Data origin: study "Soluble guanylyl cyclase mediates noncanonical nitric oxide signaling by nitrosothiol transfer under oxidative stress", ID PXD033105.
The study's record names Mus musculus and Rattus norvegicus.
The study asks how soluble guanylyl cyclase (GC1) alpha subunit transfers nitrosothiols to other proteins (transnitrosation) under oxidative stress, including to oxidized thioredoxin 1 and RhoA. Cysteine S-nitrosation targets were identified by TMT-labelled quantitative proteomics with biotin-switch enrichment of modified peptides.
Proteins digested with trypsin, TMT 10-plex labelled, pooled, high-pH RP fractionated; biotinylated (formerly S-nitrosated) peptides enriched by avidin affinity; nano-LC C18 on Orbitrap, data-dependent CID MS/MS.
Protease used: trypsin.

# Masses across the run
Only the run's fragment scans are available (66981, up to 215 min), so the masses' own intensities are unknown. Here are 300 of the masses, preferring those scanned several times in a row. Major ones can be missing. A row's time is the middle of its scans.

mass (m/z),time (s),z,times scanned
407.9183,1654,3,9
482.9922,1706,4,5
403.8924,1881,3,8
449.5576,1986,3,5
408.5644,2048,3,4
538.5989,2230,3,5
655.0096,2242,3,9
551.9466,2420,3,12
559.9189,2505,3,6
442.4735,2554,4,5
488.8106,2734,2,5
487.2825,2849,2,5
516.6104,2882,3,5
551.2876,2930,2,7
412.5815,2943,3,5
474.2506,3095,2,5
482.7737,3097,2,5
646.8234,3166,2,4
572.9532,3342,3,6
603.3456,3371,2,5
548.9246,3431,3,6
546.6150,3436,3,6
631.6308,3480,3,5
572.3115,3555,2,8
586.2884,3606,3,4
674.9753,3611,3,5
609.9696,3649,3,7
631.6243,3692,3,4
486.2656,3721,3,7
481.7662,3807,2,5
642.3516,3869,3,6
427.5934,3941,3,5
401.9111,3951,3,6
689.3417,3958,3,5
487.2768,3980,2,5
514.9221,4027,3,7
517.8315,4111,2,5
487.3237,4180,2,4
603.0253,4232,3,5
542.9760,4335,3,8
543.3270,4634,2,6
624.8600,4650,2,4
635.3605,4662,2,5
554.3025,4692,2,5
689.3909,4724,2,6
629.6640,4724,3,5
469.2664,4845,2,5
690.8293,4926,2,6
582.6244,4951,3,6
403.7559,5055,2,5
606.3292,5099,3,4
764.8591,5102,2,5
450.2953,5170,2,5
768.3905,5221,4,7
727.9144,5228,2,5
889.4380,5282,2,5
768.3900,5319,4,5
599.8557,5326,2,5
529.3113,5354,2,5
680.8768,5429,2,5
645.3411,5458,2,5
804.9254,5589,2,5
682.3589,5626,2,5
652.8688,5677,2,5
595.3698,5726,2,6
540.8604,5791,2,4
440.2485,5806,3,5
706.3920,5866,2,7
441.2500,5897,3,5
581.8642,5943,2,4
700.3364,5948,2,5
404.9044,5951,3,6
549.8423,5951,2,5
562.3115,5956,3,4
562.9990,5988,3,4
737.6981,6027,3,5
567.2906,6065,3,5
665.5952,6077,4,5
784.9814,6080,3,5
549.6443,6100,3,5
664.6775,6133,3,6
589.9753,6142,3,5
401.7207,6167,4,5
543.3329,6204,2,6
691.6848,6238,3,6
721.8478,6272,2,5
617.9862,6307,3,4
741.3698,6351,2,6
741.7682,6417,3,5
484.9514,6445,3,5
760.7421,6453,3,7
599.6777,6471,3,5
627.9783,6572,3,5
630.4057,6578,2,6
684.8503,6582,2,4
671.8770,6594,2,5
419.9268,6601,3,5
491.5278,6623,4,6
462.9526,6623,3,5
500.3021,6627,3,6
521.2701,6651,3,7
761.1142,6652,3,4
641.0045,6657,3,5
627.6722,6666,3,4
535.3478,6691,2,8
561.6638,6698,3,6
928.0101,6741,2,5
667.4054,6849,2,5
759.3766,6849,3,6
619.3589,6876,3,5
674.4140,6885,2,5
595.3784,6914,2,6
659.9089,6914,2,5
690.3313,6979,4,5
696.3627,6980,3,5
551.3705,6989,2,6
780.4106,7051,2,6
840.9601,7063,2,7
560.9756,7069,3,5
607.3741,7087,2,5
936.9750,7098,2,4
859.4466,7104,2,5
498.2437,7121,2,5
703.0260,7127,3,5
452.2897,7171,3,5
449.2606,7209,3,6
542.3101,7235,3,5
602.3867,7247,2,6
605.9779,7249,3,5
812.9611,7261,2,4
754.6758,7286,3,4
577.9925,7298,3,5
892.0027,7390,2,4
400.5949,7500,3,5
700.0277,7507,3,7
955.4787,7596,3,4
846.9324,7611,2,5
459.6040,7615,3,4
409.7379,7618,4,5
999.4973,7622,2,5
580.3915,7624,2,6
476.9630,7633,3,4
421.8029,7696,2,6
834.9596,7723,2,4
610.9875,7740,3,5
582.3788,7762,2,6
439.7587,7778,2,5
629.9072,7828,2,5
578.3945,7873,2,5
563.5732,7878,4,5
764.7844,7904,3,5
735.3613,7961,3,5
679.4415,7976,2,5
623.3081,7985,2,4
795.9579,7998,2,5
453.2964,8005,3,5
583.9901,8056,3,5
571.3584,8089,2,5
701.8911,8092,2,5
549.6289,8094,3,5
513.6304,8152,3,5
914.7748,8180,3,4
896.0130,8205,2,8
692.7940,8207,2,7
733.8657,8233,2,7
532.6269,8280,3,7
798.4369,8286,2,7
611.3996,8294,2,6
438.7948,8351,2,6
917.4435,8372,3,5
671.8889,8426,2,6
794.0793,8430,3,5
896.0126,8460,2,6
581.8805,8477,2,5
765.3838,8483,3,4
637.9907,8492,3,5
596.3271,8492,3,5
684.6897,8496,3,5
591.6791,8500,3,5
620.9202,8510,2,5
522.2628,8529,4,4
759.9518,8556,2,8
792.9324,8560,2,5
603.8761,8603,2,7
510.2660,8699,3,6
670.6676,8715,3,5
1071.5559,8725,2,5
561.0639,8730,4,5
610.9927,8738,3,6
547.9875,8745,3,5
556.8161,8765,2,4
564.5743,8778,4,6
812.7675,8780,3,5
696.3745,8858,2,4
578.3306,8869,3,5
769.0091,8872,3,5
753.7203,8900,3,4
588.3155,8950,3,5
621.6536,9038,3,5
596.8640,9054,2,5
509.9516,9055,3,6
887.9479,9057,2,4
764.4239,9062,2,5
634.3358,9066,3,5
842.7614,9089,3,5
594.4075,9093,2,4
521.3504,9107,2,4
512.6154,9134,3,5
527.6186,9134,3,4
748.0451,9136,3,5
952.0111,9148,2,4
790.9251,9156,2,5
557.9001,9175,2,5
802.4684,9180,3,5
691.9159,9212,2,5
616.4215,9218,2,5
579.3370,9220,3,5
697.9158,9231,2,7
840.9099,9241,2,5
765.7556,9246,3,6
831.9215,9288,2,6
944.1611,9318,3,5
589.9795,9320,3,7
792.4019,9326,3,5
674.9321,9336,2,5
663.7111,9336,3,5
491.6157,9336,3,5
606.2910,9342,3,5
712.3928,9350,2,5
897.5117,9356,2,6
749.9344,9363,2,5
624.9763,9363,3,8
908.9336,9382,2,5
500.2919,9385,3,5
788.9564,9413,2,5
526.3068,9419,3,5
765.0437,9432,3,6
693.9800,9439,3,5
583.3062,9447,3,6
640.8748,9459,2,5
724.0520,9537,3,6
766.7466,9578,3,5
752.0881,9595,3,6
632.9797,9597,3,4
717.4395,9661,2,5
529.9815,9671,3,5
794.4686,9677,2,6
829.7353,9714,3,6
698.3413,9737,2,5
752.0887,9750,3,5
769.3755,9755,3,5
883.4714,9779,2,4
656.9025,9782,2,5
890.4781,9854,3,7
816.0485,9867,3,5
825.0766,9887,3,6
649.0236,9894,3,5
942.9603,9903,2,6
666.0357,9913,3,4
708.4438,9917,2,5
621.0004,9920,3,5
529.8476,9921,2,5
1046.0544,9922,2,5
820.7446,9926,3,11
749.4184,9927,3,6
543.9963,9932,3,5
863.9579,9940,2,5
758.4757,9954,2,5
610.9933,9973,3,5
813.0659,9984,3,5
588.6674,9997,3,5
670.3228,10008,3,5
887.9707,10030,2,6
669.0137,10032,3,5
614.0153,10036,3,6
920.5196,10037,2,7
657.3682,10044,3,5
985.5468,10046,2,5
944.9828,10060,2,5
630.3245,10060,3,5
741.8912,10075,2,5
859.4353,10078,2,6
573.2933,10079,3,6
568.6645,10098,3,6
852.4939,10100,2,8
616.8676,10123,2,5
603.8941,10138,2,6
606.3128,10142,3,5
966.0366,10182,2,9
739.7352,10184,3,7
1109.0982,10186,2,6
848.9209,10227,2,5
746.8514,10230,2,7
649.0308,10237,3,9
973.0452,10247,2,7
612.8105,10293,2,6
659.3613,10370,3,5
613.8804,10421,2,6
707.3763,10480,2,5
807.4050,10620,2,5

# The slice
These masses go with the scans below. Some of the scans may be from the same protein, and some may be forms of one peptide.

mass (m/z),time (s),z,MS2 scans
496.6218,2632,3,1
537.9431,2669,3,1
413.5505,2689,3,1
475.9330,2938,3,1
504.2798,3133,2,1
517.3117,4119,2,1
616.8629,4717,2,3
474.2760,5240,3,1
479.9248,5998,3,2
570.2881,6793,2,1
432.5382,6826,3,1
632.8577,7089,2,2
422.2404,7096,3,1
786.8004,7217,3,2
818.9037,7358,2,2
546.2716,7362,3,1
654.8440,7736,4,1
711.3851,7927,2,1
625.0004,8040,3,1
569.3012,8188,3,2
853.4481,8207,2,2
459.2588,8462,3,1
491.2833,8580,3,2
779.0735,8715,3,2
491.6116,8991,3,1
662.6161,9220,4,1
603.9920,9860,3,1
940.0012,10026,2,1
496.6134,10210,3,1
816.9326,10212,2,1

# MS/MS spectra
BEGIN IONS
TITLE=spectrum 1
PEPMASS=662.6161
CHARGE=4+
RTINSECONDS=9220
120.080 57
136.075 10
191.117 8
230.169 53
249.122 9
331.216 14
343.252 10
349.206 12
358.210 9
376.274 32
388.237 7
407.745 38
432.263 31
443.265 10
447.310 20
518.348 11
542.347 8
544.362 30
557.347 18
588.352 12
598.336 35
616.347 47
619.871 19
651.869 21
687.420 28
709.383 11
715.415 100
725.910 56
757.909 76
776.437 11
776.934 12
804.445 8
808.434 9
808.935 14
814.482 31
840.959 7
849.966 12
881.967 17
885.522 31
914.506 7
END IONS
What each peak is: 376.27 y1 +K[+229.1629], 447.31 y2 +A, 544.36 y3 +P, 651.87 y10^2, 709.38 y11^2 +D, 757.91 y12^2 +P, 808.43 y13^2 +T, 881.97 y14^2 +F, 331.22 b1 +[+229.1629]-T, 432.26 b2 +T, 616.35 b4 +PS, 715.42 b5 +V, 814.48 b6 +V, 885.52 b7 +A, 619.87 y10-CH4SO^2, 725.91 y12-CH4SO^2, 776.44 y13-CH4SO^2, 849.97 y14-CH4SO^2, 598.34 b4-H2O, 588.35 a4, 687.42 a5, 249.12 internal FT, 120.08 imm. F, 230.17 whole tag, 776.93 y13-CH4SO^2 13C, 808.94 y13^2 13C
Putative peptide: [+229.1629]-TTPSVVAFTPDGERLVGM[+15.9949]PAK[+229.1629]
ID confidence: secure, 99%
Source protein: Stress-70 protein, mitochondrial (Hspa9, P48721, Rattus norvegicus)

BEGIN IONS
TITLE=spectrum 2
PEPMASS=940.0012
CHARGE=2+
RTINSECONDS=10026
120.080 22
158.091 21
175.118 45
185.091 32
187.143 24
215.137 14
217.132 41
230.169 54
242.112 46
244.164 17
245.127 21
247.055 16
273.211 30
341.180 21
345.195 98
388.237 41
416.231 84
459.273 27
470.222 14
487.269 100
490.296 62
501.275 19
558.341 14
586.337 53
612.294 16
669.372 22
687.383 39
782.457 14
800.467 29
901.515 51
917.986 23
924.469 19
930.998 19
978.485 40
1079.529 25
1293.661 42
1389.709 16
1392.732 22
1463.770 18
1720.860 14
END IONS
What each peak is: 175.12 y1 +R, 490.30 y4 +TLT, 978.49 y8, 1079.53 y9 +T, 1293.66 y11 +TL, 1392.73 y12 +V, 1463.77 y13 +A, 345.20 b1 +[+229.1629]-D, 416.23 b2 +A, 487.27 b3 +A, 586.34 b4 +V, 687.38 b5 +T, 800.47 b6 +L, 901.52 b7 +T, 1389.71 b11, 158.09 y1-NH3, 669.37 b5-H2O, 782.46 b6-H2O, 388.24 a2, 459.27 a3, 558.34 a4, 931.00 prec-H2O^2, 187.14 internal TL-CO, 215.14 internal TL, 217.13 internal PF-CO, 245.13 internal PF, 120.08 imm. F, 230.17 whole tag
Putative peptide: [+229.1629]-DAAVTLTPFEDTLTR
ID confidence: secure, 99%
Source protein: Trimeric intracellular cation channel type B (Tmem38b, Q68FV1, Rattus norvegicus)

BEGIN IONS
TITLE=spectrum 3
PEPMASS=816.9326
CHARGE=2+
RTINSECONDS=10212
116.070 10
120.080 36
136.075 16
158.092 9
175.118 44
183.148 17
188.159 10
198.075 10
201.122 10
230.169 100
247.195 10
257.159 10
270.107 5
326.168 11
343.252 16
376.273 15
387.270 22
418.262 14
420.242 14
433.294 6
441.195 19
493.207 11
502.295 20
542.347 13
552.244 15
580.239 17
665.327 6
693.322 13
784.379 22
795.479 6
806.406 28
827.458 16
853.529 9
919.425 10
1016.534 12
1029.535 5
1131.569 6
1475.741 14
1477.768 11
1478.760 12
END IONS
What each peak is: 175.12 y1 +R, 387.27 y3 +IV, 502.30 y4 +D, 827.46 y7 +PLD, 493.21 b2 +[+229.1629]-C[+45.9877]N, 580.24 b3 +S, 693.32 b4 +L, 806.41 b5 +L, 1016.53 b7 +PL, 1131.57 b8 +D, 158.09 y1-NH3, 257.16 y2-NH3, 552.24 a3, 665.33 a4, 326.17 internal PLD, 441.20 internal PLDD, 230.17 whole tag
Putative peptide: [+229.1629]-C[+45.9877]NSLLPLDDIVR
ID confidence: secure, 99%
Source protein: Inositol 1,4,5-trisphosphate-gated calcium channel ITPR1 (Itpr1, P29994, Rattus norvegicus) (or a close relative)

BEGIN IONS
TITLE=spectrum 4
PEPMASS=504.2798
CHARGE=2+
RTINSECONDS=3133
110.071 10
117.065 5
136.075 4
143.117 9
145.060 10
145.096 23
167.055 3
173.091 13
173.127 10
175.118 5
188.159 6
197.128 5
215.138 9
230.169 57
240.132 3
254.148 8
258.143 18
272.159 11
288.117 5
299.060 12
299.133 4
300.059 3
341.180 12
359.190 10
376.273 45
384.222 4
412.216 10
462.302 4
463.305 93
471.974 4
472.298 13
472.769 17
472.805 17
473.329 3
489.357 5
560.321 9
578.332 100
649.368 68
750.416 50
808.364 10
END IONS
What each peak is: -
Putative peptide: no reliable match

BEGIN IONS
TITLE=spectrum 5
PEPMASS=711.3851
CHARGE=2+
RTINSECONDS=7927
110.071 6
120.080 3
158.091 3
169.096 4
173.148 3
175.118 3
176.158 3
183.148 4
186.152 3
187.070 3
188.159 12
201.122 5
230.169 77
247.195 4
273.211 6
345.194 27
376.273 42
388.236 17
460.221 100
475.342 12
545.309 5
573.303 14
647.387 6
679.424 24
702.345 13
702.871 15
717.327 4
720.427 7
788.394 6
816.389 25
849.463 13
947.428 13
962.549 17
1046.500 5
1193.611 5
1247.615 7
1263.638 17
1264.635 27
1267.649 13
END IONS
What each peak is: 376.27 y1 +K[+229.1629], 475.34 y2 +V, 720.43 y4 +NM, 849.46 y5 +E, 962.55 y6 +I, 345.19 b1 +[+229.1629]-D, 460.22 b2 +D, 573.30 b3 +I, 702.35 b4 +E, 816.39 b5 +N, 947.43 b6 +M, 1046.50 b7 +V, 545.31 a3, 788.39 a5, 702.87 prec-NH3^2, 230.17 whole tag
Putative peptide: [+229.1629]-DDIENMVK[+229.1629]
ID confidence: secure, 99%
Source protein: Stress-70 protein, mitochondrial (Hspa9, P48721, Rattus norvegicus)

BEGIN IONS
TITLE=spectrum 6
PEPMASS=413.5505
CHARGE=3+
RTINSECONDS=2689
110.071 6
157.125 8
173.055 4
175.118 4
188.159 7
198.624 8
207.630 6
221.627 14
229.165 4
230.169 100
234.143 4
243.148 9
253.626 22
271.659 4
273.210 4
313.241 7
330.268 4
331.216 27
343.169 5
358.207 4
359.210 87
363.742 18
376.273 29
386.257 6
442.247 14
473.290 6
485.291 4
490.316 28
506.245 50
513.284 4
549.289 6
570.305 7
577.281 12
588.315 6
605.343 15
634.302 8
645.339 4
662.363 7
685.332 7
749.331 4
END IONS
What each peak is: 376.27 y1 +K[+229.1629], 490.32 y2 +N, 605.34 y3 +D, 662.36 y4 +G, 359.21 b1 +[+229.1629]-E, 506.25 b2 +M[+15.9949], 577.28 b3 +A, 634.30 b4 +G, 749.33 b5 +D, 473.29 y2-NH3, 588.32 y3-NH3, 645.34 y4-NH3, 442.25 b2-CH4SO, 513.28 b3-CH4SO, 570.31 b4-CH4SO, 685.33 b5-CH4SO, 331.22 a1, 549.29 a3, 173.06 internal GD, 230.17 whole tag
Putative peptide: [+229.1629]-EM[+15.9949]AGDNK[+229.1629]
ID confidence: secure, 99%
Source protein: Stress-70 protein, mitochondrial (Hspa9, P48721, Rattus norvegicus)

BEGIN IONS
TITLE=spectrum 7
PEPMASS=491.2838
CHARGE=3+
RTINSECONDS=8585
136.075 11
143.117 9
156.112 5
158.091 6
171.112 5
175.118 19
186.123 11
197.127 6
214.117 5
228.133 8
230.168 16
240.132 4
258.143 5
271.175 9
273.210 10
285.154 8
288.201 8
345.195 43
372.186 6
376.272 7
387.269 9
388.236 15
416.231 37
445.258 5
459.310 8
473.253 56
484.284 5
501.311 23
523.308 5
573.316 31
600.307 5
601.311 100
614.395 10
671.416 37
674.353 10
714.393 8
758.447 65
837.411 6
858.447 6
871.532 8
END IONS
What each peak is: 175.12 y1 +R, 288.20 y2 +L, 387.27 y3 +V, 501.31 y4 +N, 614.40 y5 +L, 671.42 y6 +G, 758.45 y7 +S, 871.53 y8 +I, 345.20 b1 +[+229.1629]-D, 416.23 b2 +A, 473.25 b3 +G, 601.31 b4 +Q, 714.39 b5 +I, 858.45 b7 +SG, 158.09 y1-NH3, 271.18 y2-NH3, 484.28 y4-NH3, 388.24 a2, 445.26 a3, 573.32 a4, 143.12 internal GL-CO, 171.11 internal GL, 186.12 internal NV-CO, 214.12 internal NV, 228.13 internal LN, 240.13 internal ISG-H2O, 258.14 internal ISG, 285.15 internal GLN, 372.19 internal SGLN, 230.17 whole tag
Putative peptide: [+229.1629]-DAGQISGLNVLR
ID confidence: secure, 99%
Source protein: Stress-70 protein, mitochondrial (Hspa9, P48721, Rattus norvegicus)

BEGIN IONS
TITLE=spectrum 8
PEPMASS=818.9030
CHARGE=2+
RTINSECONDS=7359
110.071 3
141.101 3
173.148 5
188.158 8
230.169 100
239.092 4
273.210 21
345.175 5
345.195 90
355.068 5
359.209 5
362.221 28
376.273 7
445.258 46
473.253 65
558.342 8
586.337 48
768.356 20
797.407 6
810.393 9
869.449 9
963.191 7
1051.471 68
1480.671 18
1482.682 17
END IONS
What each peak is: 376.27 y1 +K[+229.1629], 768.36 y4 +EC[+45.9877]N, 1051.47 y7 +PAD, 345.20 b1 +[+229.1629]-D, 473.25 b2 +Q, 586.34 b3 +L, 869.45 b6 +PAD, 445.26 a2, 558.34 a3, 810.39 prec-NH3^2, 230.17 whole tag
Putative peptide: [+229.1629]-DQLPADEC[+45.9877]NK[+229.1629]
ID confidence: secure, 99%
Source protein: Stress-70 protein, mitochondrial (Hspa9, P48721, Rattus norvegicus)

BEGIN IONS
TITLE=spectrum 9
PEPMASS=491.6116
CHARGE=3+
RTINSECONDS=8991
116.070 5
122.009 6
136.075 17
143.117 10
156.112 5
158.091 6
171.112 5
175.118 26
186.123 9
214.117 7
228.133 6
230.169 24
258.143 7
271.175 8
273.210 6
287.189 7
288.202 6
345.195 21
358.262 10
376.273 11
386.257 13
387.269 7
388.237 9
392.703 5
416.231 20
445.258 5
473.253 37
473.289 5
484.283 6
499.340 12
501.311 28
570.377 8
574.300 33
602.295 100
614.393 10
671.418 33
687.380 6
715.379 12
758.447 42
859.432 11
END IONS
Relative to scan 7, the neutral mass is about 0.98 Da heavier. The peaks in common include that scan's b3, y1, y2, y3, y4, y5, y6 and y7. Moved by the same mass: scan 7's b4 to 602.30, b5 to 715.38, b7 to 859.43.
What each peak is: 175.12 y1 +R, 288.20 y2 +L, 387.27 y3 +V, 501.31 y4 +N, 614.39 y5 +L, 671.42 y6 +G, 758.45 y7 +S, 345.20 b1 +[+229.1629]-D, 416.23 b2 +A, 473.25 b3 +G, 602.30 b4 +Q[+0.9840], 715.38 b5 +I, 859.43 b7 +SG, 158.09 y1-NH3, 271.18 y2-NH3, 484.28 y4-NH3, 388.24 a2, 445.26 a3, 574.30 a4, 687.38 a5, 143.12 internal GL-CO, 171.11 internal GL, 186.12 internal NV-CO, 214.12 internal NV, 228.13 internal LN, 258.14 internal ISG, 230.17 whole tag
Putative peptide: [+229.1629]-DAGQ[+0.9840]ISGLNVLR
ID confidence: secure, 99%
Source protein: Stress-70 protein, mitochondrial (Hspa9, P48721, Rattus norvegicus)

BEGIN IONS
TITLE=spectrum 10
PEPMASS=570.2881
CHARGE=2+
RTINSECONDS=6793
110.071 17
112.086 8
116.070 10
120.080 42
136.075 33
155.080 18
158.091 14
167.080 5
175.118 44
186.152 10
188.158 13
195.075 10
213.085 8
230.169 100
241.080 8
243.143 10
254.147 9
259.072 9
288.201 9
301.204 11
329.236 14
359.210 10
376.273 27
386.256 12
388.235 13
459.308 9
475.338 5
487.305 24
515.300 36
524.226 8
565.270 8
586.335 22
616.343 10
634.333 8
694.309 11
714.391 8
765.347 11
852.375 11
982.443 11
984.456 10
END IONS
What each peak is: 175.12 y1 +R, 288.20 y2 +I, 524.23 y4 +SC[+45.9877], 301.20 b1 +[+229.1629]-A, 388.24 b2 +S, 487.31 b3 +V, 616.34 b4 +E, 852.38 b6 +SC[+45.9877], 158.09 y1-NH3, 459.31 a3, 112.09 imm. R-NH3, 230.17 whole tag
Putative peptide: [+229.1629]-ASVESC[+45.9877]IR
ID confidence: secure, 99%
Source protein: Inositol 1,4,5-trisphosphate-gated calcium channel ITPR1 (Itpr1, P29994, Rattus norvegicus) (or a close relative)

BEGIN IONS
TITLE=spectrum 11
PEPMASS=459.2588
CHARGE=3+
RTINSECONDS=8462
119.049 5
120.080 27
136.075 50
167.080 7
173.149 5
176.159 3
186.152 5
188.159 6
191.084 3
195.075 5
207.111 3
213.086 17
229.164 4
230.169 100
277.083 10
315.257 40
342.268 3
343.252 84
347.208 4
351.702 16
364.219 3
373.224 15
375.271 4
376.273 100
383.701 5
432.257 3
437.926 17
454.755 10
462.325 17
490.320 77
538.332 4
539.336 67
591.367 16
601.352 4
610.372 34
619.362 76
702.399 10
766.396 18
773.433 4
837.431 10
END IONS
What each peak is: 376.27 y1 +K[+229.1629], 539.34 y2 +Y, 610.37 y3 +A, 343.25 b1 +[+229.1629]-L, 490.32 b2 +F, 619.36 b3 +E, 766.40 b4 +M[+15.9949], 837.43 b5 +A, 601.35 b3-H2O, 702.40 b4-CH4SO, 773.43 b5-CH4SO, 315.26 a1, 462.33 a2, 591.37 a3, 437.93 prec-CH4SO^3, 277.08 internal EM[+15.9949], 120.08 imm. F, 136.08 imm. Y, 230.17 whole tag
Putative peptide: [+229.1629]-LFEM[+15.9949]AYK[+229.1629]
ID confidence: secure, 99%
Source protein: Stress-70 protein, mitochondrial (Hspa9, P48721, Rattus norvegicus)

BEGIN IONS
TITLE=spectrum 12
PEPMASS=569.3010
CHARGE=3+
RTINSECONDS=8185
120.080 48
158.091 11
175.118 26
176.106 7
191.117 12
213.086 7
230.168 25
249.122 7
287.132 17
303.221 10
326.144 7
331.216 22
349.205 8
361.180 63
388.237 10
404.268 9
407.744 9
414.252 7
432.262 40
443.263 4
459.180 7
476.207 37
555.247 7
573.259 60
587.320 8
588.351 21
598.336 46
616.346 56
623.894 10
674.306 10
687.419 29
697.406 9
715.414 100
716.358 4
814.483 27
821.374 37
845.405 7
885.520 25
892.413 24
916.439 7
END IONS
Compared with scan 1, this peptide measures about 941.55 Da lighter. The peaks in common include that scan's b1, b2, b4, b5, b6 and b7. Moved by the same mass, divided by the ion's charge: that scan's y12^2 to 287.13 (y5^2 here).
What each peak is: 175.12 y1 +R, 361.18 y3 +GE, 476.21 y4 +D, 573.26 y5 +P, 287.13 y5^2, 674.31 y6 +T, 821.37 y7 +F, 892.41 y8 +A, 331.22 b1 +[+229.1629]-T, 432.26 b2 +T, 616.35 b4 +PS, 715.41 b5 +V, 814.48 b6 +V, 885.52 b7 +A, 158.09 y1-NH3, 459.18 y4-NH3, 555.25 y5-H2O, 414.25 b2-H2O, 598.34 b4-H2O, 697.41 b5-H2O, 303.22 a1, 404.27 a2, 588.35 a4, 687.42 a5, 213.09 internal PD, 249.12 internal FT, 120.08 imm. F, 230.17 whole tag
Putative peptide: [+229.1629]-TTPSVVAFTPDGER
ID confidence: secure, 99%
Source protein: Stress-70 protein, mitochondrial (Hspa9, P48721, Rattus norvegicus)

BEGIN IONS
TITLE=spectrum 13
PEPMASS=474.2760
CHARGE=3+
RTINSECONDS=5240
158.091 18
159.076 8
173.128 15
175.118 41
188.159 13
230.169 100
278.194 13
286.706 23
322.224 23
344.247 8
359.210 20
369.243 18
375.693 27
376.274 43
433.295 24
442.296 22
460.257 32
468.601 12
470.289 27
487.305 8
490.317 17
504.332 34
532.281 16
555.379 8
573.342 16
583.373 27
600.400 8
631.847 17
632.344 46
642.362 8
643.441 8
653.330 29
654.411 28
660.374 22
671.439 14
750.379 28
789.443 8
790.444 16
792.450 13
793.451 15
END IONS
What each peak is: 376.27 y1 +K[+229.1629], 504.33 y2 +Q, 653.33 y3 +C[+45.9877], 750.38 y4 +P, 375.69 y4^2, 600.40 b3 +[+229.1629]-RTI, 671.44 b4 +A, 487.31 y2-NH3, 470.29 b2-NH3, 583.37 b3-NH3, 654.41 b4-NH3, 643.44 a4, 468.60 prec-NH3^3, 230.17 whole tag
Putative peptide: [+229.1629]-RTIAPC[+45.9877]QK[+229.1629]
ID confidence: secure, 99%
Source protein: Stress-70 protein, mitochondrial (Hspa9, P48721, Rattus norvegicus)

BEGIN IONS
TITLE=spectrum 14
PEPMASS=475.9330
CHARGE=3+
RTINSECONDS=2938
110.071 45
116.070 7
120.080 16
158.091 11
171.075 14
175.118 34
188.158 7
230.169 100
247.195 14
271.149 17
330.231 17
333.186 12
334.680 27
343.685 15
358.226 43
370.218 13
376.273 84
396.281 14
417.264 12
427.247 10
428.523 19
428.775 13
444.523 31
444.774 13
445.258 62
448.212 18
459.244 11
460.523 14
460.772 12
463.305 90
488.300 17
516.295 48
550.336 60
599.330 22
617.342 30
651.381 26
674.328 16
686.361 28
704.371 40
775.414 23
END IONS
What each peak is: 376.27 y1 +K[+229.1629], 463.31 y2 +S, 550.34 y3 +S, 651.38 y4 +T, 358.23 b1 +[+229.1629]-Q, 445.26 b2 +S, 516.30 b3 +A, 617.34 b4 +T, 704.37 b5 +S, 775.41 b6 +A, 427.25 b2-H2O, 599.33 b4-H2O, 686.36 b5-H2O, 330.23 a1, 417.26 a2, 488.30 a3, 230.17 whole tag
Putative peptide: [+229.1629]-QSATSATSSK[+229.1629]
ID confidence: secure, 99%
Source protein: Inositol 1,4,5-trisphosphate-gated calcium channel ITPR1 (Itpr1, P29994, Rattus norvegicus) (or a close relative)

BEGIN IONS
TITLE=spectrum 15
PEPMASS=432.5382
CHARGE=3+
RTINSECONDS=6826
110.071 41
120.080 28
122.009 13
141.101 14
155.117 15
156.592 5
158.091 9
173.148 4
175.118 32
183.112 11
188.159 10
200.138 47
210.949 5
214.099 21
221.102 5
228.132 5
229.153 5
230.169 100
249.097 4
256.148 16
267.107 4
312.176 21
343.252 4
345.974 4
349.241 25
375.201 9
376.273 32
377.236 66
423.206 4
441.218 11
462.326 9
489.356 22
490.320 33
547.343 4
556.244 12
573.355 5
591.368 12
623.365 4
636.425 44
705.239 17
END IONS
What each peak is: 175.12 y1 +R, 312.18 y2 +H, 156.59 y2^2, 441.22 y3 +E, 556.24 y4 +D, 705.24 y5 +C[+45.9877], 377.24 b1 +[+229.1629]-F, 490.32 b2 +L, 591.37 b3 +T, 158.09 y1-NH3, 423.21 y3-H2O, 573.36 b3-H2O, 349.24 a1, 462.33 a2, 249.10 internal EH-H2O, 267.11 internal EH, 110.07 imm. H, 120.08 imm. F, 230.17 whole tag
Putative peptide: [+229.1629]-FLTC[+45.9877]DEHR
ID confidence: secure, 99%
Source protein: Inositol 1,4,5-trisphosphate-gated calcium channel ITPR1 (Itpr1, P29994, Rattus norvegicus)

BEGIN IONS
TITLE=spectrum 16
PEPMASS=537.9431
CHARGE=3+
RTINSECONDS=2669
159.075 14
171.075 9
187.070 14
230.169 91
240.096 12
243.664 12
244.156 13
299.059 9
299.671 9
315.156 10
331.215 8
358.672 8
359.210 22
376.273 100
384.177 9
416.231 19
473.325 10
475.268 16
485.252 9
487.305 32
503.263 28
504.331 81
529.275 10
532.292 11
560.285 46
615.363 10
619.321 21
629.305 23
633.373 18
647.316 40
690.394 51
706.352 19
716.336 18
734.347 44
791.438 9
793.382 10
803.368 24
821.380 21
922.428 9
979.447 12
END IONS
What each peak is: 376.27 y1 +K[+229.1629], 504.33 y2 +Q, 633.37 y3 +E, 690.39 y4 +G, 791.44 y5 +T, 359.21 b1 +[+229.1629]-E, 416.23 b2 +G, 503.26 b3 +S, 560.29 b4 +G, 647.32 b5 +S, 734.35 b6 +S, 821.38 b7 +S, 922.43 b8 +T, 979.45 b9 +G, 487.31 y2-NH3, 244.16 y2-NH3^2, 615.36 y3-H2O, 485.25 b3-H2O, 629.31 b5-H2O, 716.34 b6-H2O, 803.37 b7-H2O, 331.22 a1, 475.27 a3, 532.29 a4, 619.32 a5, 706.35 a6, 793.38 a7, 159.08 internal TG, 187.07 internal GE, 230.17 whole tag
Putative peptide: [+229.1629]-EGSGSSSTGEQK[+229.1629]
ID confidence: secure, 99%
Source protein: Stress-70 protein, mitochondrial (Hspa9, P48721, Rattus norvegicus)

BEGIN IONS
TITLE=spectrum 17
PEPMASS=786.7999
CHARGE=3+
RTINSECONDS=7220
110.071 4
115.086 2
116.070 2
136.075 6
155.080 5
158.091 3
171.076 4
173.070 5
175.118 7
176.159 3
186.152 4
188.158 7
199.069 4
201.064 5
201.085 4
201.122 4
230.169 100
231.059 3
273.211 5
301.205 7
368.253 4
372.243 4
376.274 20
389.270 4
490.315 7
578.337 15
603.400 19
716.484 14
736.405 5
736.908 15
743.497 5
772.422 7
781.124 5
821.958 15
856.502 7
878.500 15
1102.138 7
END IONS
What each peak is: 376.27 y1 +K[+229.1629], 490.32 y2 +N, 603.40 y3 +L, 716.48 y4 +L, 301.21 b1 +[+229.1629]-A, 372.24 b2 +A, 736.91 b11^2, 772.42 b12^2 +A, 821.96 b13^2 +V, 878.50 b14^2 +L, 273.21 a1, 781.12 prec-NH3^3, 155.08 internal PG, 230.17 whole tag
Putative peptide: [+229.1629]-AAK[+229.1629]PGANSTTDAVLLNK[+229.1629]
ID confidence: secure, 99%
Source protein: Inositol 1,4,5-trisphosphate-gated calcium channel ITPR1 (Itpr1, P29994, Rattus norvegicus)

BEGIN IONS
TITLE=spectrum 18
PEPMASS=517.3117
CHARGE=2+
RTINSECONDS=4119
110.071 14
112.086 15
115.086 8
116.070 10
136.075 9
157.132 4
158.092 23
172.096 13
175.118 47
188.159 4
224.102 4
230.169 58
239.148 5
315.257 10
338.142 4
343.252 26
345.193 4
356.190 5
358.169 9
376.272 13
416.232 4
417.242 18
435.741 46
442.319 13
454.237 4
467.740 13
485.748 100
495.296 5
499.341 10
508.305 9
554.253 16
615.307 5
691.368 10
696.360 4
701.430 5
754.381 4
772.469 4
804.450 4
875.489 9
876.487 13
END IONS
What each peak is: 175.12 y1 +R, 691.37 y7, 343.25 b1 +[+229.1629]-L, 442.32 b2 +V, 499.34 b3 +G, 701.43 b5 +TT, 772.47 b6 +A, 158.09 y1-NH3, 315.26 a1, 508.31 prec-H2O^2, 112.09 imm. R-NH3, 230.17 whole tag
Putative peptide: [+229.1629]-LVGTTASR
ID confidence: secure, 99%
Source protein: Stress-70 protein, mitochondrial (Hspa9, P48721, Rattus norvegicus)

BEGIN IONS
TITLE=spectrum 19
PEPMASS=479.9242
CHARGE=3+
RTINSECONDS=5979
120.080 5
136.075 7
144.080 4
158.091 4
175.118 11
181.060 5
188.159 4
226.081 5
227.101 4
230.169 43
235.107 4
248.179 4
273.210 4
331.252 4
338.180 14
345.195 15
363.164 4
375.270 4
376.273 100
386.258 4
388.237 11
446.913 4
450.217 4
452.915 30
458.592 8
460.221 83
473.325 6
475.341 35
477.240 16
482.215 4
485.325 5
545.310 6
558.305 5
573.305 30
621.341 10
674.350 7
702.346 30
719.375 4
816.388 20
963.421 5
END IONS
Relative to scan 5, the neutral mass is about 16.00 Da heavier. Recurring here: that scan's b1, b2, b3, b4, b5, y1 and y2. Moved by the same mass: scan 5's b6 to 963.42.
What each peak is: 376.27 y1 +K[+229.1629], 475.34 y2 +V, 345.20 b1 +[+229.1629]-D, 460.22 b2 +D, 573.31 b3 +I, 702.35 b4 +E, 816.39 b5 +N, 963.42 b6 +M[+15.9949], 545.31 a3, 674.35 a4, 458.59 prec-CH4SO^3, 230.17 whole tag
Putative peptide: [+229.1629]-DDIENM[+15.9949]VK[+229.1629]
ID confidence: secure, 99%
Source protein: Stress-70 protein, mitochondrial (Hspa9, P48721, Rattus norvegicus)

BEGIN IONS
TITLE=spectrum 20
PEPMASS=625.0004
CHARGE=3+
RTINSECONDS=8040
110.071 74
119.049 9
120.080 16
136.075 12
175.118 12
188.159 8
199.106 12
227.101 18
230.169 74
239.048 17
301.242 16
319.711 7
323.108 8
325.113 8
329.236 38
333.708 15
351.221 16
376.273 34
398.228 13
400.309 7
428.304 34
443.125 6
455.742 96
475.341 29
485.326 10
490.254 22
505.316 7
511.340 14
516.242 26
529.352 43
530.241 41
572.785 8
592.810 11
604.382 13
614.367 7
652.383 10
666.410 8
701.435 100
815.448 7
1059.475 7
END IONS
What each peak is: 376.27 y1 +K[+229.1629], 475.34 y2 +V, 604.38 y3 +E, 701.44 y4 +P, 351.22 y4^2, 329.24 b1 +[+229.1629]-V, 428.30 b2 +V, 529.35 b3 +T, 666.41 b4 +H, 333.71 b4^2, 398.23 b5^2 +E, 455.74 b6^2 +D, 1059.48 b7 +C[+45.9877], 530.24 b7^2, 511.34 b3-H2O, 301.24 a1, 400.31 a2, 199.11 internal PE-CO, 227.10 internal PE, 110.07 imm. H, 230.17 whole tag
Putative peptide: [+229.1629]-VVTHEDC[+45.9877]IPEVK[+229.1629]
ID confidence: secure, 99%
Source protein: Inositol 1,4,5-trisphosphate-gated calcium channel ITPR1 (Itpr1, P29994, Rattus norvegicus)

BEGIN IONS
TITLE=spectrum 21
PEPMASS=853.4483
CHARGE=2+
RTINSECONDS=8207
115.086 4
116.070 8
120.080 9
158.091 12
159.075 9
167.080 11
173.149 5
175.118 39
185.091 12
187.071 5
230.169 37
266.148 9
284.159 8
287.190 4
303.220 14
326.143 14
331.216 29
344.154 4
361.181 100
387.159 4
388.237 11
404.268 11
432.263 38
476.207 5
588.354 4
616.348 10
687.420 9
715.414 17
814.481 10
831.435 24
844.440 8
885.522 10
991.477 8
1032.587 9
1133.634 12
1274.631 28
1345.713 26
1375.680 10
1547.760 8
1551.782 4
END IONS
Same neutral mass as scan 12, at another charge and at about the same time. Recurring here: scan 12's b2, b4, b5, b6, b7, y1, y3 and y4.
What each peak is: 175.12 y1 +R, 361.18 y3 +GE, 476.21 y4 +D, 991.48 y9, 1274.63 y12 +PSV, 1375.68 y13 +T, 331.22 b1 +[+229.1629]-T, 432.26 b2 +T, 616.35 b4 +PS, 715.41 b5 +V, 814.48 b6 +V, 885.52 b7 +A, 1032.59 b8 +F, 1133.63 b9 +T, 1345.71 b11 +PD, 158.09 y1-NH3, 344.15 y3-NH3, 303.22 a1, 404.27 a2, 588.35 a4, 687.42 a5, 844.44 prec-H2O^2, 159.08 internal GE-CO, 167.08 internal PS-H2O, 185.09 internal PS, 187.07 internal GE, 266.15 internal PSV-H2O, 284.16 internal PSV, 120.08 imm. F, 230.17 whole tag
Putative peptide: [+229.1629]-TTPSVVAFTPDGER
ID confidence: secure, 99%
Source protein: Stress-70 protein, mitochondrial (Hspa9, P48721, Rattus norvegicus)

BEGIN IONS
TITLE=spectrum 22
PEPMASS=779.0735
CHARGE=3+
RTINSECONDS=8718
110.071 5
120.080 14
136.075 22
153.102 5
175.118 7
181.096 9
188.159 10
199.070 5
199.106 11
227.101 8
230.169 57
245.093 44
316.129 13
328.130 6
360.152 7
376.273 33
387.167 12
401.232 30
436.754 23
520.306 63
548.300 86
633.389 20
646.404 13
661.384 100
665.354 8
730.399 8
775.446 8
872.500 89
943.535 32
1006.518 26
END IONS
What each peak is: 376.27 y1 +K[+229.1629], 646.40 y4 +GNV, 775.45 y5 +E, 872.50 y6 +P, 436.75 y6^2, 943.54 y7 +A, 665.35 y11^2, 401.23 b3 +[+229.1629]-GGG, 548.30 b4 +F, 661.38 b5 +L, 1006.52 b8 +PM[+15.9949]T, 520.31 a4, 633.39 a5, 181.10 internal TP-H2O, 199.11 internal TP, 227.10 internal PE, 245.09 internal PM[+15.9949], 316.13 internal PM[+15.9949]A, 387.17 internal PM[+15.9949]AA, 120.08 imm. F, 230.17 whole tag
Putative peptide: [+229.1629]-GGGFLPM[+15.9949]TPM[+15.9949]AAAPEGNVK[+229.1629]
ID confidence: secure, 99%
Source protein: Inositol 1,4,5-trisphosphate-gated calcium channel ITPR1 (Itpr1, P29994, Rattus norvegicus)

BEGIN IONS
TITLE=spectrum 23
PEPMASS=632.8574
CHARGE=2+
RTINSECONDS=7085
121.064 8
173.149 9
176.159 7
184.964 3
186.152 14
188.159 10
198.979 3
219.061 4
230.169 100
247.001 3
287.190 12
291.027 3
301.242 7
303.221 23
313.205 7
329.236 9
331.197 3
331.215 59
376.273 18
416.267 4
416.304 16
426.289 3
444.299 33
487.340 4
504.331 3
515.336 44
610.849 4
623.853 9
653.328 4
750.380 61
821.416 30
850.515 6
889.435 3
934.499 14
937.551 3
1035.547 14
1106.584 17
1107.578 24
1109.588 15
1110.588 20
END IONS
Relative to scan 13, the neutral mass is about 156.11 Da lighter. The peaks in common include scan 13's y1, y2, y3 and y4. Shifted by that mass: scan 13's b3 to 444.30 (b2 here), b4 to 515.34 (b3 here).
What each peak is: 376.27 y1 +K[+229.1629], 504.33 y2 +Q, 653.33 y3 +C[+45.9877], 750.38 y4 +P, 821.42 y5 +A, 934.50 y6 +I, 331.22 b1 +[+229.1629]-T, 444.30 b2 +I, 515.34 b3 +A, 889.44 b6 +PC[+45.9877]Q, 426.29 b2-H2O, 303.22 a1, 416.30 a2, 487.34 a3, 623.85 prec-H2O^2, 230.17 whole tag
Putative peptide: [+229.1629]-TIAPC[+45.9877]QK[+229.1629]
ID confidence: secure, 99%
Source protein: Stress-70 protein, mitochondrial (Hspa9, P48721, Rattus norvegicus)

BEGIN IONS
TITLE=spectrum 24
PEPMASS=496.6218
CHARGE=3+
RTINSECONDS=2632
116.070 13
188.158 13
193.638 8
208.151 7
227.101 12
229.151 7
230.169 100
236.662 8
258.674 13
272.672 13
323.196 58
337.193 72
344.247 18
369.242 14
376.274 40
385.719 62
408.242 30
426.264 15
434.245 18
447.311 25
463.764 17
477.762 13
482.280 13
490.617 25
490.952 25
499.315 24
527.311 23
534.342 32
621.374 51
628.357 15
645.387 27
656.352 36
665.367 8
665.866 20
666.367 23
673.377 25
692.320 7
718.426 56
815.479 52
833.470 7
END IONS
What each peak is: 376.27 y1 +K[+229.1629], 447.31 y2 +A, 534.34 y3 +S, 621.37 y4 +S, 718.43 y5 +P, 815.48 y6 +P, 408.24 y6^2, 193.64 b1^2 +[+229.1629]-R, 272.67 b3^2 +GT, 673.38 b4 +E, 337.19 b4^2, 385.72 b5^2 +P, 434.25 b6^2 +P, 477.76 b7^2 +S, 426.26 b2-NH3, 527.31 b3-NH3, 656.35 b4-NH3, 645.39 a4, 490.62 prec-H2O^3, 227.10 internal EP, 230.17 whole tag, 490.95 prec-H2O^3 13C
Putative peptide: [+229.1629]-RGTEPPSSAK[+229.1629]
ID confidence: secure, 99%
Source protein: Trimeric intracellular cation channel type B (Tmem38b, Q68FV1, Rattus norvegicus)

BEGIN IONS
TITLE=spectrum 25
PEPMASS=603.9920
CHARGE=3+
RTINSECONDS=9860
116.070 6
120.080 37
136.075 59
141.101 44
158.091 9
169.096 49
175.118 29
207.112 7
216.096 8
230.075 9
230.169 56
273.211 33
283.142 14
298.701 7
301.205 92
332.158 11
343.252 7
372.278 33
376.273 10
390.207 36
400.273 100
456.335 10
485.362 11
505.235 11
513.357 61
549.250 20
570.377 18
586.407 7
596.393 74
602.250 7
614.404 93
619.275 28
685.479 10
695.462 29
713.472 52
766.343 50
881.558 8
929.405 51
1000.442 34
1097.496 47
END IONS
What each peak is: 175.12 y1 +R, 390.21 y3 +SQ, 505.24 y4 +D, 619.28 y5 +N, 766.34 y6 +F, 929.41 y7 +Y, 1000.44 y8 +A, 1097.50 y9 +P, 549.25 y9^2, 301.21 b1 +[+229.1629]-A, 400.27 b2 +V, 513.36 b3 +I, 614.40 b4 +T, 713.47 b5 +V, 881.56 b7 +PA, 158.09 y1-NH3, 602.25 y5-NH3, 596.39 b4-H2O, 695.46 b5-H2O, 273.21 a1, 372.28 a2, 485.36 a3, 586.41 a4, 685.48 a5, 141.10 internal PA-CO, 169.10 internal PA, 216.10 internal SQ, 230.08 internal ND, 332.16 internal PAY, 120.08 imm. F, 136.08 imm. Y, 230.17 whole tag
Putative peptide: [+229.1629]-AVITVPAYFNDSQR
ID confidence: secure, 99%
Source protein: Stress-70 protein, mitochondrial (Hspa9, P48721, Rattus norvegicus) (or a close relative)

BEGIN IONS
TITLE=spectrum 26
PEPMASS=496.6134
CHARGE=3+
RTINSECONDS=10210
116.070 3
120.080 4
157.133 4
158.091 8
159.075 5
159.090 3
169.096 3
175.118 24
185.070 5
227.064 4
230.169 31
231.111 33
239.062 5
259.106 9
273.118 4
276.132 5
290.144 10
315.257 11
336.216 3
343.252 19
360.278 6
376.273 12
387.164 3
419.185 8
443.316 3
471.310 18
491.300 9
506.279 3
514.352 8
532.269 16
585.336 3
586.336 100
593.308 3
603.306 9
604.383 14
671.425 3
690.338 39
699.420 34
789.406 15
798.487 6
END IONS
What each peak is: 175.12 y1 +R, 290.14 y2 +D, 419.19 y3 +E, 532.27 y4 +L, 603.31 y5 +A, 690.34 y6 +S, 789.41 y7 +V, 343.25 b1 +[+229.1629]-L, 471.31 b2 +Q, 586.34 b3 +D, 699.42 b4 +I, 798.49 b5 +V, 158.09 y1-NH3, 273.12 y2-NH3, 315.26 a1, 443.32 a2, 671.43 a4, 159.08 internal SA, 230.17 whole tag
Putative peptide: [+229.1629]-LQDIVSALEDR
ID confidence: secure, 99%
Source protein: Inositol 1,4,5-trisphosphate-gated calcium channel ITPR1 (Itpr1, P29994, Rattus norvegicus)

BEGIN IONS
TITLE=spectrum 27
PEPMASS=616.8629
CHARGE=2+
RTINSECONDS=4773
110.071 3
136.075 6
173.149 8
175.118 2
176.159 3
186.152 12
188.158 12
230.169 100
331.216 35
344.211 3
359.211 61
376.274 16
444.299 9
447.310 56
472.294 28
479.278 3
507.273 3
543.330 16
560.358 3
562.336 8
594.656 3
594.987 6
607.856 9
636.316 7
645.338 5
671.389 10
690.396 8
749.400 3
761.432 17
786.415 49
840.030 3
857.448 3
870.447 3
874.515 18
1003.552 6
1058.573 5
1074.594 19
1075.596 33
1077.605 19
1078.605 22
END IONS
What each peak is: 376.27 y1 +K[+229.1629], 447.31 y2 +A, 562.34 y3 +D, 690.40 y4 +Q, 761.43 y5 +A, 874.52 y6 +L, 359.21 b1 +[+229.1629]-E, 472.29 b2 +L, 543.33 b3 +A, 671.39 b4 +Q, 786.42 b5 +D, 857.45 b6 +A, 331.22 a1, 444.30 a2, 607.86 prec-H2O^2, 230.17 whole tag
Putative peptide: [+229.1629]-ELAQDAK[+229.1629]
ID confidence: secure, 99%
Source protein: Inositol 1,4,5-trisphosphate-gated calcium channel ITPR1 (Itpr1, P29994, Rattus norvegicus)

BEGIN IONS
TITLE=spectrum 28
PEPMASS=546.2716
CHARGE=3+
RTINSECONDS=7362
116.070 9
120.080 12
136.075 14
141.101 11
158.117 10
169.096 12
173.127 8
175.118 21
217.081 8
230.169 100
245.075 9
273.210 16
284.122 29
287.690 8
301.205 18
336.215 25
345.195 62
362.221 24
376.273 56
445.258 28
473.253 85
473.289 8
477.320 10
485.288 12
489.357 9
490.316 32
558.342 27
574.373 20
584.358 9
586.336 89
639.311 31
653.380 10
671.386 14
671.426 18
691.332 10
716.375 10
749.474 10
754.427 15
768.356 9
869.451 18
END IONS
Same neutral mass as scan 8, in a different charge state and at about the same time. The peaks in common include that scan's b1, b2, b3, b6, y1 and y4.
What each peak is: 376.27 y1 +K[+229.1629], 490.32 y2 +N, 639.31 y3 +C[+45.9877], 768.36 y4 +E, 345.20 b1 +[+229.1629]-D, 473.25 b2 +Q, 586.34 b3 +L, 754.43 b5 +PA, 869.45 b6 +D, 473.29 y2-NH3, 445.26 a2, 558.34 a3, 141.10 internal PA-CO, 169.10 internal PA, 217.08 internal DE-CO, 245.08 internal DE, 284.12 internal PAD, 230.17 whole tag
Putative peptide: [+229.1629]-DQLPADEC[+45.9877]NK[+229.1629]
ID confidence: secure, 99%
Source protein: Stress-70 protein, mitochondrial (Hspa9, P48721, Rattus norvegicus)

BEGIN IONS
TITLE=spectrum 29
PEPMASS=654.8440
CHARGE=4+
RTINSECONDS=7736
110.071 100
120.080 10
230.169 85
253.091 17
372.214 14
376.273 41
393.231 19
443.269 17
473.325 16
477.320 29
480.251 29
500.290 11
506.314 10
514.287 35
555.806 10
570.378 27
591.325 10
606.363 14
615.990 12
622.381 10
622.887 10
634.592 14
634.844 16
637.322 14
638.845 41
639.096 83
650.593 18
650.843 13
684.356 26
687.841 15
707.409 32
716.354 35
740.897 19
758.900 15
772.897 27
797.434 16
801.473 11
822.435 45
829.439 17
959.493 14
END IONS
What each peak is: 376.27 y1 +K[+229.1629], 477.32 y2 +T, 606.36 y3 +E, 707.41 y4 +T, 822.44 y5 +D, 959.49 y6 +H, 480.25 y6^2, 372.21 b4^2, 514.29 b7^2 +AVN, 687.84 b10^2 +M[+15.9949]AE, 716.35 b11^2 +G, 772.90 b12^2 +I, 829.44 b13^2 +I, 637.32 b15^3 +HD, 797.43 b5-NH3, 638.85 prec-CH4SO^4, 650.59 prec-NH3^4, 253.09 internal HD, 110.07 imm. H, 230.17 whole tag, 639.10 prec-CH4SO^4 13C, 650.84 prec-NH3^4 13C
Putative peptide: [+229.1629]-ERVEAVNM[+15.9949]AEGIIHDTETK[+229.1629]
ID confidence: secure, 99%
Source protein: Stress-70 protein, mitochondrial (Hspa9, P48721, Rattus norvegicus)

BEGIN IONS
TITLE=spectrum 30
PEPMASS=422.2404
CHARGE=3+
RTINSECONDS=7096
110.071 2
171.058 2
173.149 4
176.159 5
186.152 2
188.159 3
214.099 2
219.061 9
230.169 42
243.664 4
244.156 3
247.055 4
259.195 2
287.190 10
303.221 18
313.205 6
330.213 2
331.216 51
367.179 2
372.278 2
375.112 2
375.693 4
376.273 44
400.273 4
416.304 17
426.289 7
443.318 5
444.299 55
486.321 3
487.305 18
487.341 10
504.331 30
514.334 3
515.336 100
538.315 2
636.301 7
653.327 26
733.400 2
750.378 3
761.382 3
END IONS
Same neutral mass as scan 23, in a different charge state and at about the same time. Recurring here: scan 23's b1, b2, b3, y1, y2, y3 and y4.
What each peak is: 376.27 y1 +K[+229.1629], 504.33 y2 +Q, 653.33 y3 +C[+45.9877], 750.38 y4 +P, 375.69 y4^2, 331.22 b1 +[+229.1629]-T, 444.30 b2 +I, 515.34 b3 +A, 761.38 b5 +PC[+45.9877], 486.32 y2-H2O, 487.31 y2-NH3, 244.16 y2-NH3^2, 636.30 y3-NH3, 367.18 y4-NH3^2, 426.29 b2-H2O, 303.22 a1, 416.30 a2, 487.34 a3, 219.06 internal PC[+45.9877]-CO, 247.06 internal PC[+45.9877], 375.11 internal PC[+45.9877]Q, 230.17 whole tag
Putative peptide: [+229.1629]-TIAPC[+45.9877]QK[+229.1629]
ID confidence: secure, 99%
Source protein: Stress-70 protein, mitochondrial (Hspa9, P48721, Rattus norvegicus)

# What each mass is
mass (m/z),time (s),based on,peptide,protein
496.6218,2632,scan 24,[+229.1629]-RGTEPPSSAK[+229.1629],Tmem38b
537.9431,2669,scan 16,[+229.1629]-EGSGSSSTGEQK[+229.1629],Hspa9
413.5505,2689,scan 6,[+229.1629]-EM[+15.9949]AGDNK[+229.1629],Hspa9
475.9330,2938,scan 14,[+229.1629]-QSATSATSSK[+229.1629],Itpr1 (or a close relative)
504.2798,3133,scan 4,unlabelled,-
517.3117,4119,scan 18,[+229.1629]-LVGTTASR,Hspa9
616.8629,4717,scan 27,[+229.1629]-ELAQDAK[+229.1629],Itpr1
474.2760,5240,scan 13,[+229.1629]-RTIAPC[+45.9877]QK[+229.1629],Hspa9
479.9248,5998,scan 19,[+229.1629]-DDIENM[+15.9949]VK[+229.1629],Hspa9
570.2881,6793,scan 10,[+229.1629]-ASVESC[+45.9877]IR,Itpr1 (or a close relative)
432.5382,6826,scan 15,[+229.1629]-FLTC[+45.9877]DEHR,Itpr1
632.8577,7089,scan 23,[+229.1629]-TIAPC[+45.9877]QK[+229.1629],Hspa9
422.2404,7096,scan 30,[+229.1629]-TIAPC[+45.9877]QK[+229.1629],Hspa9
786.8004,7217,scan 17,[+229.1629]-AAK[+229.1629]PGANSTTDAVLLNK[+229.1629],Itpr1
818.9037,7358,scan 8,[+229.1629]-DQLPADEC[+45.9877]NK[+229.1629],Hspa9
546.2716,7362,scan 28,[+229.1629]-DQLPADEC[+45.9877]NK[+229.1629],Hspa9
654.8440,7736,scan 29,[+229.1629]-ERVEAVNM[+15.9949]AEGIIHDTETK[+229.1629],Hspa9
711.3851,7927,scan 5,[+229.1629]-DDIENMVK[+229.1629],Hspa9
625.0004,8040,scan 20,[+229.1629]-VVTHEDC[+45.9877]IPEVK[+229.1629],Itpr1
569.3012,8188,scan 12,[+229.1629]-TTPSVVAFTPDGER,Hspa9
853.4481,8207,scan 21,[+229.1629]-TTPSVVAFTPDGER,Hspa9
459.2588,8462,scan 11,[+229.1629]-LFEM[+15.9949]AYK[+229.1629],Hspa9
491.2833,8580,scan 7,[+229.1629]-DAGQISGLNVLR,Hspa9
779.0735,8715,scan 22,[+229.1629]-GGGFLPM[+15.9949]TPM[+15.9949]AAAPEGNVK[+229.1629],Itpr1
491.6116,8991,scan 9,[+229.1629]-DAGQ[+0.9840]ISGLNVLR,Hspa9
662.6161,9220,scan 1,[+229.1629]-TTPSVVAFTPDGERLVGM[+15.9949]PAK[+229.1629],Hspa9
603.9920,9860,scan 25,[+229.1629]-AVITVPAYFNDSQR,Hspa9 (or a close relative)
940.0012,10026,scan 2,[+229.1629]-DAAVTLTPFEDTLTR,Tmem38b
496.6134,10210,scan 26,[+229.1629]-LQDIVSALEDR,Itpr1
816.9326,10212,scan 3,[+229.1629]-C[+45.9877]NSLLPLDDIVR,Itpr1 (or a close relative)

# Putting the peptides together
- Scans 1, 5, 6, 7, 8, 9, 11, 12, 13, 16, 18, 19, 21, 23, 25, 28, 29 and 30: 13 peptides of Stress-70 protein, mitochondrial (Hspa9, P48721, Rattus norvegicus). These scans cover residues 12-19, 86-106, 189-202, 207-218, 361-368, 492-498, 556-563, 577-595, 601-610, 647-653 and 660-671 of its 679 residues. 1 of the peptides could also come from a close relative.
- Scans 2 and 24: 2 peptides of Trimeric intracellular cation channel type B (Tmem38b, Q68FV1, Rattus norvegicus). These scans cover residues 228-242 and 275-284 of its 291 residues.
- Scans 3, 10, 14, 15, 17, 20, 22, 26 and 27: 9 peptides of Inositol 1,4,5-trisphosphate-gated calcium channel ITPR1 (Itpr1, P29994, Rattus norvegicus). These scans cover residues 75-91, 250-257, 270-279, 714-720, 938-956, 1397-1420, 1531-1538 and 1604-1614 of its 2750 residues. 3 of the peptides could also come from a close relative.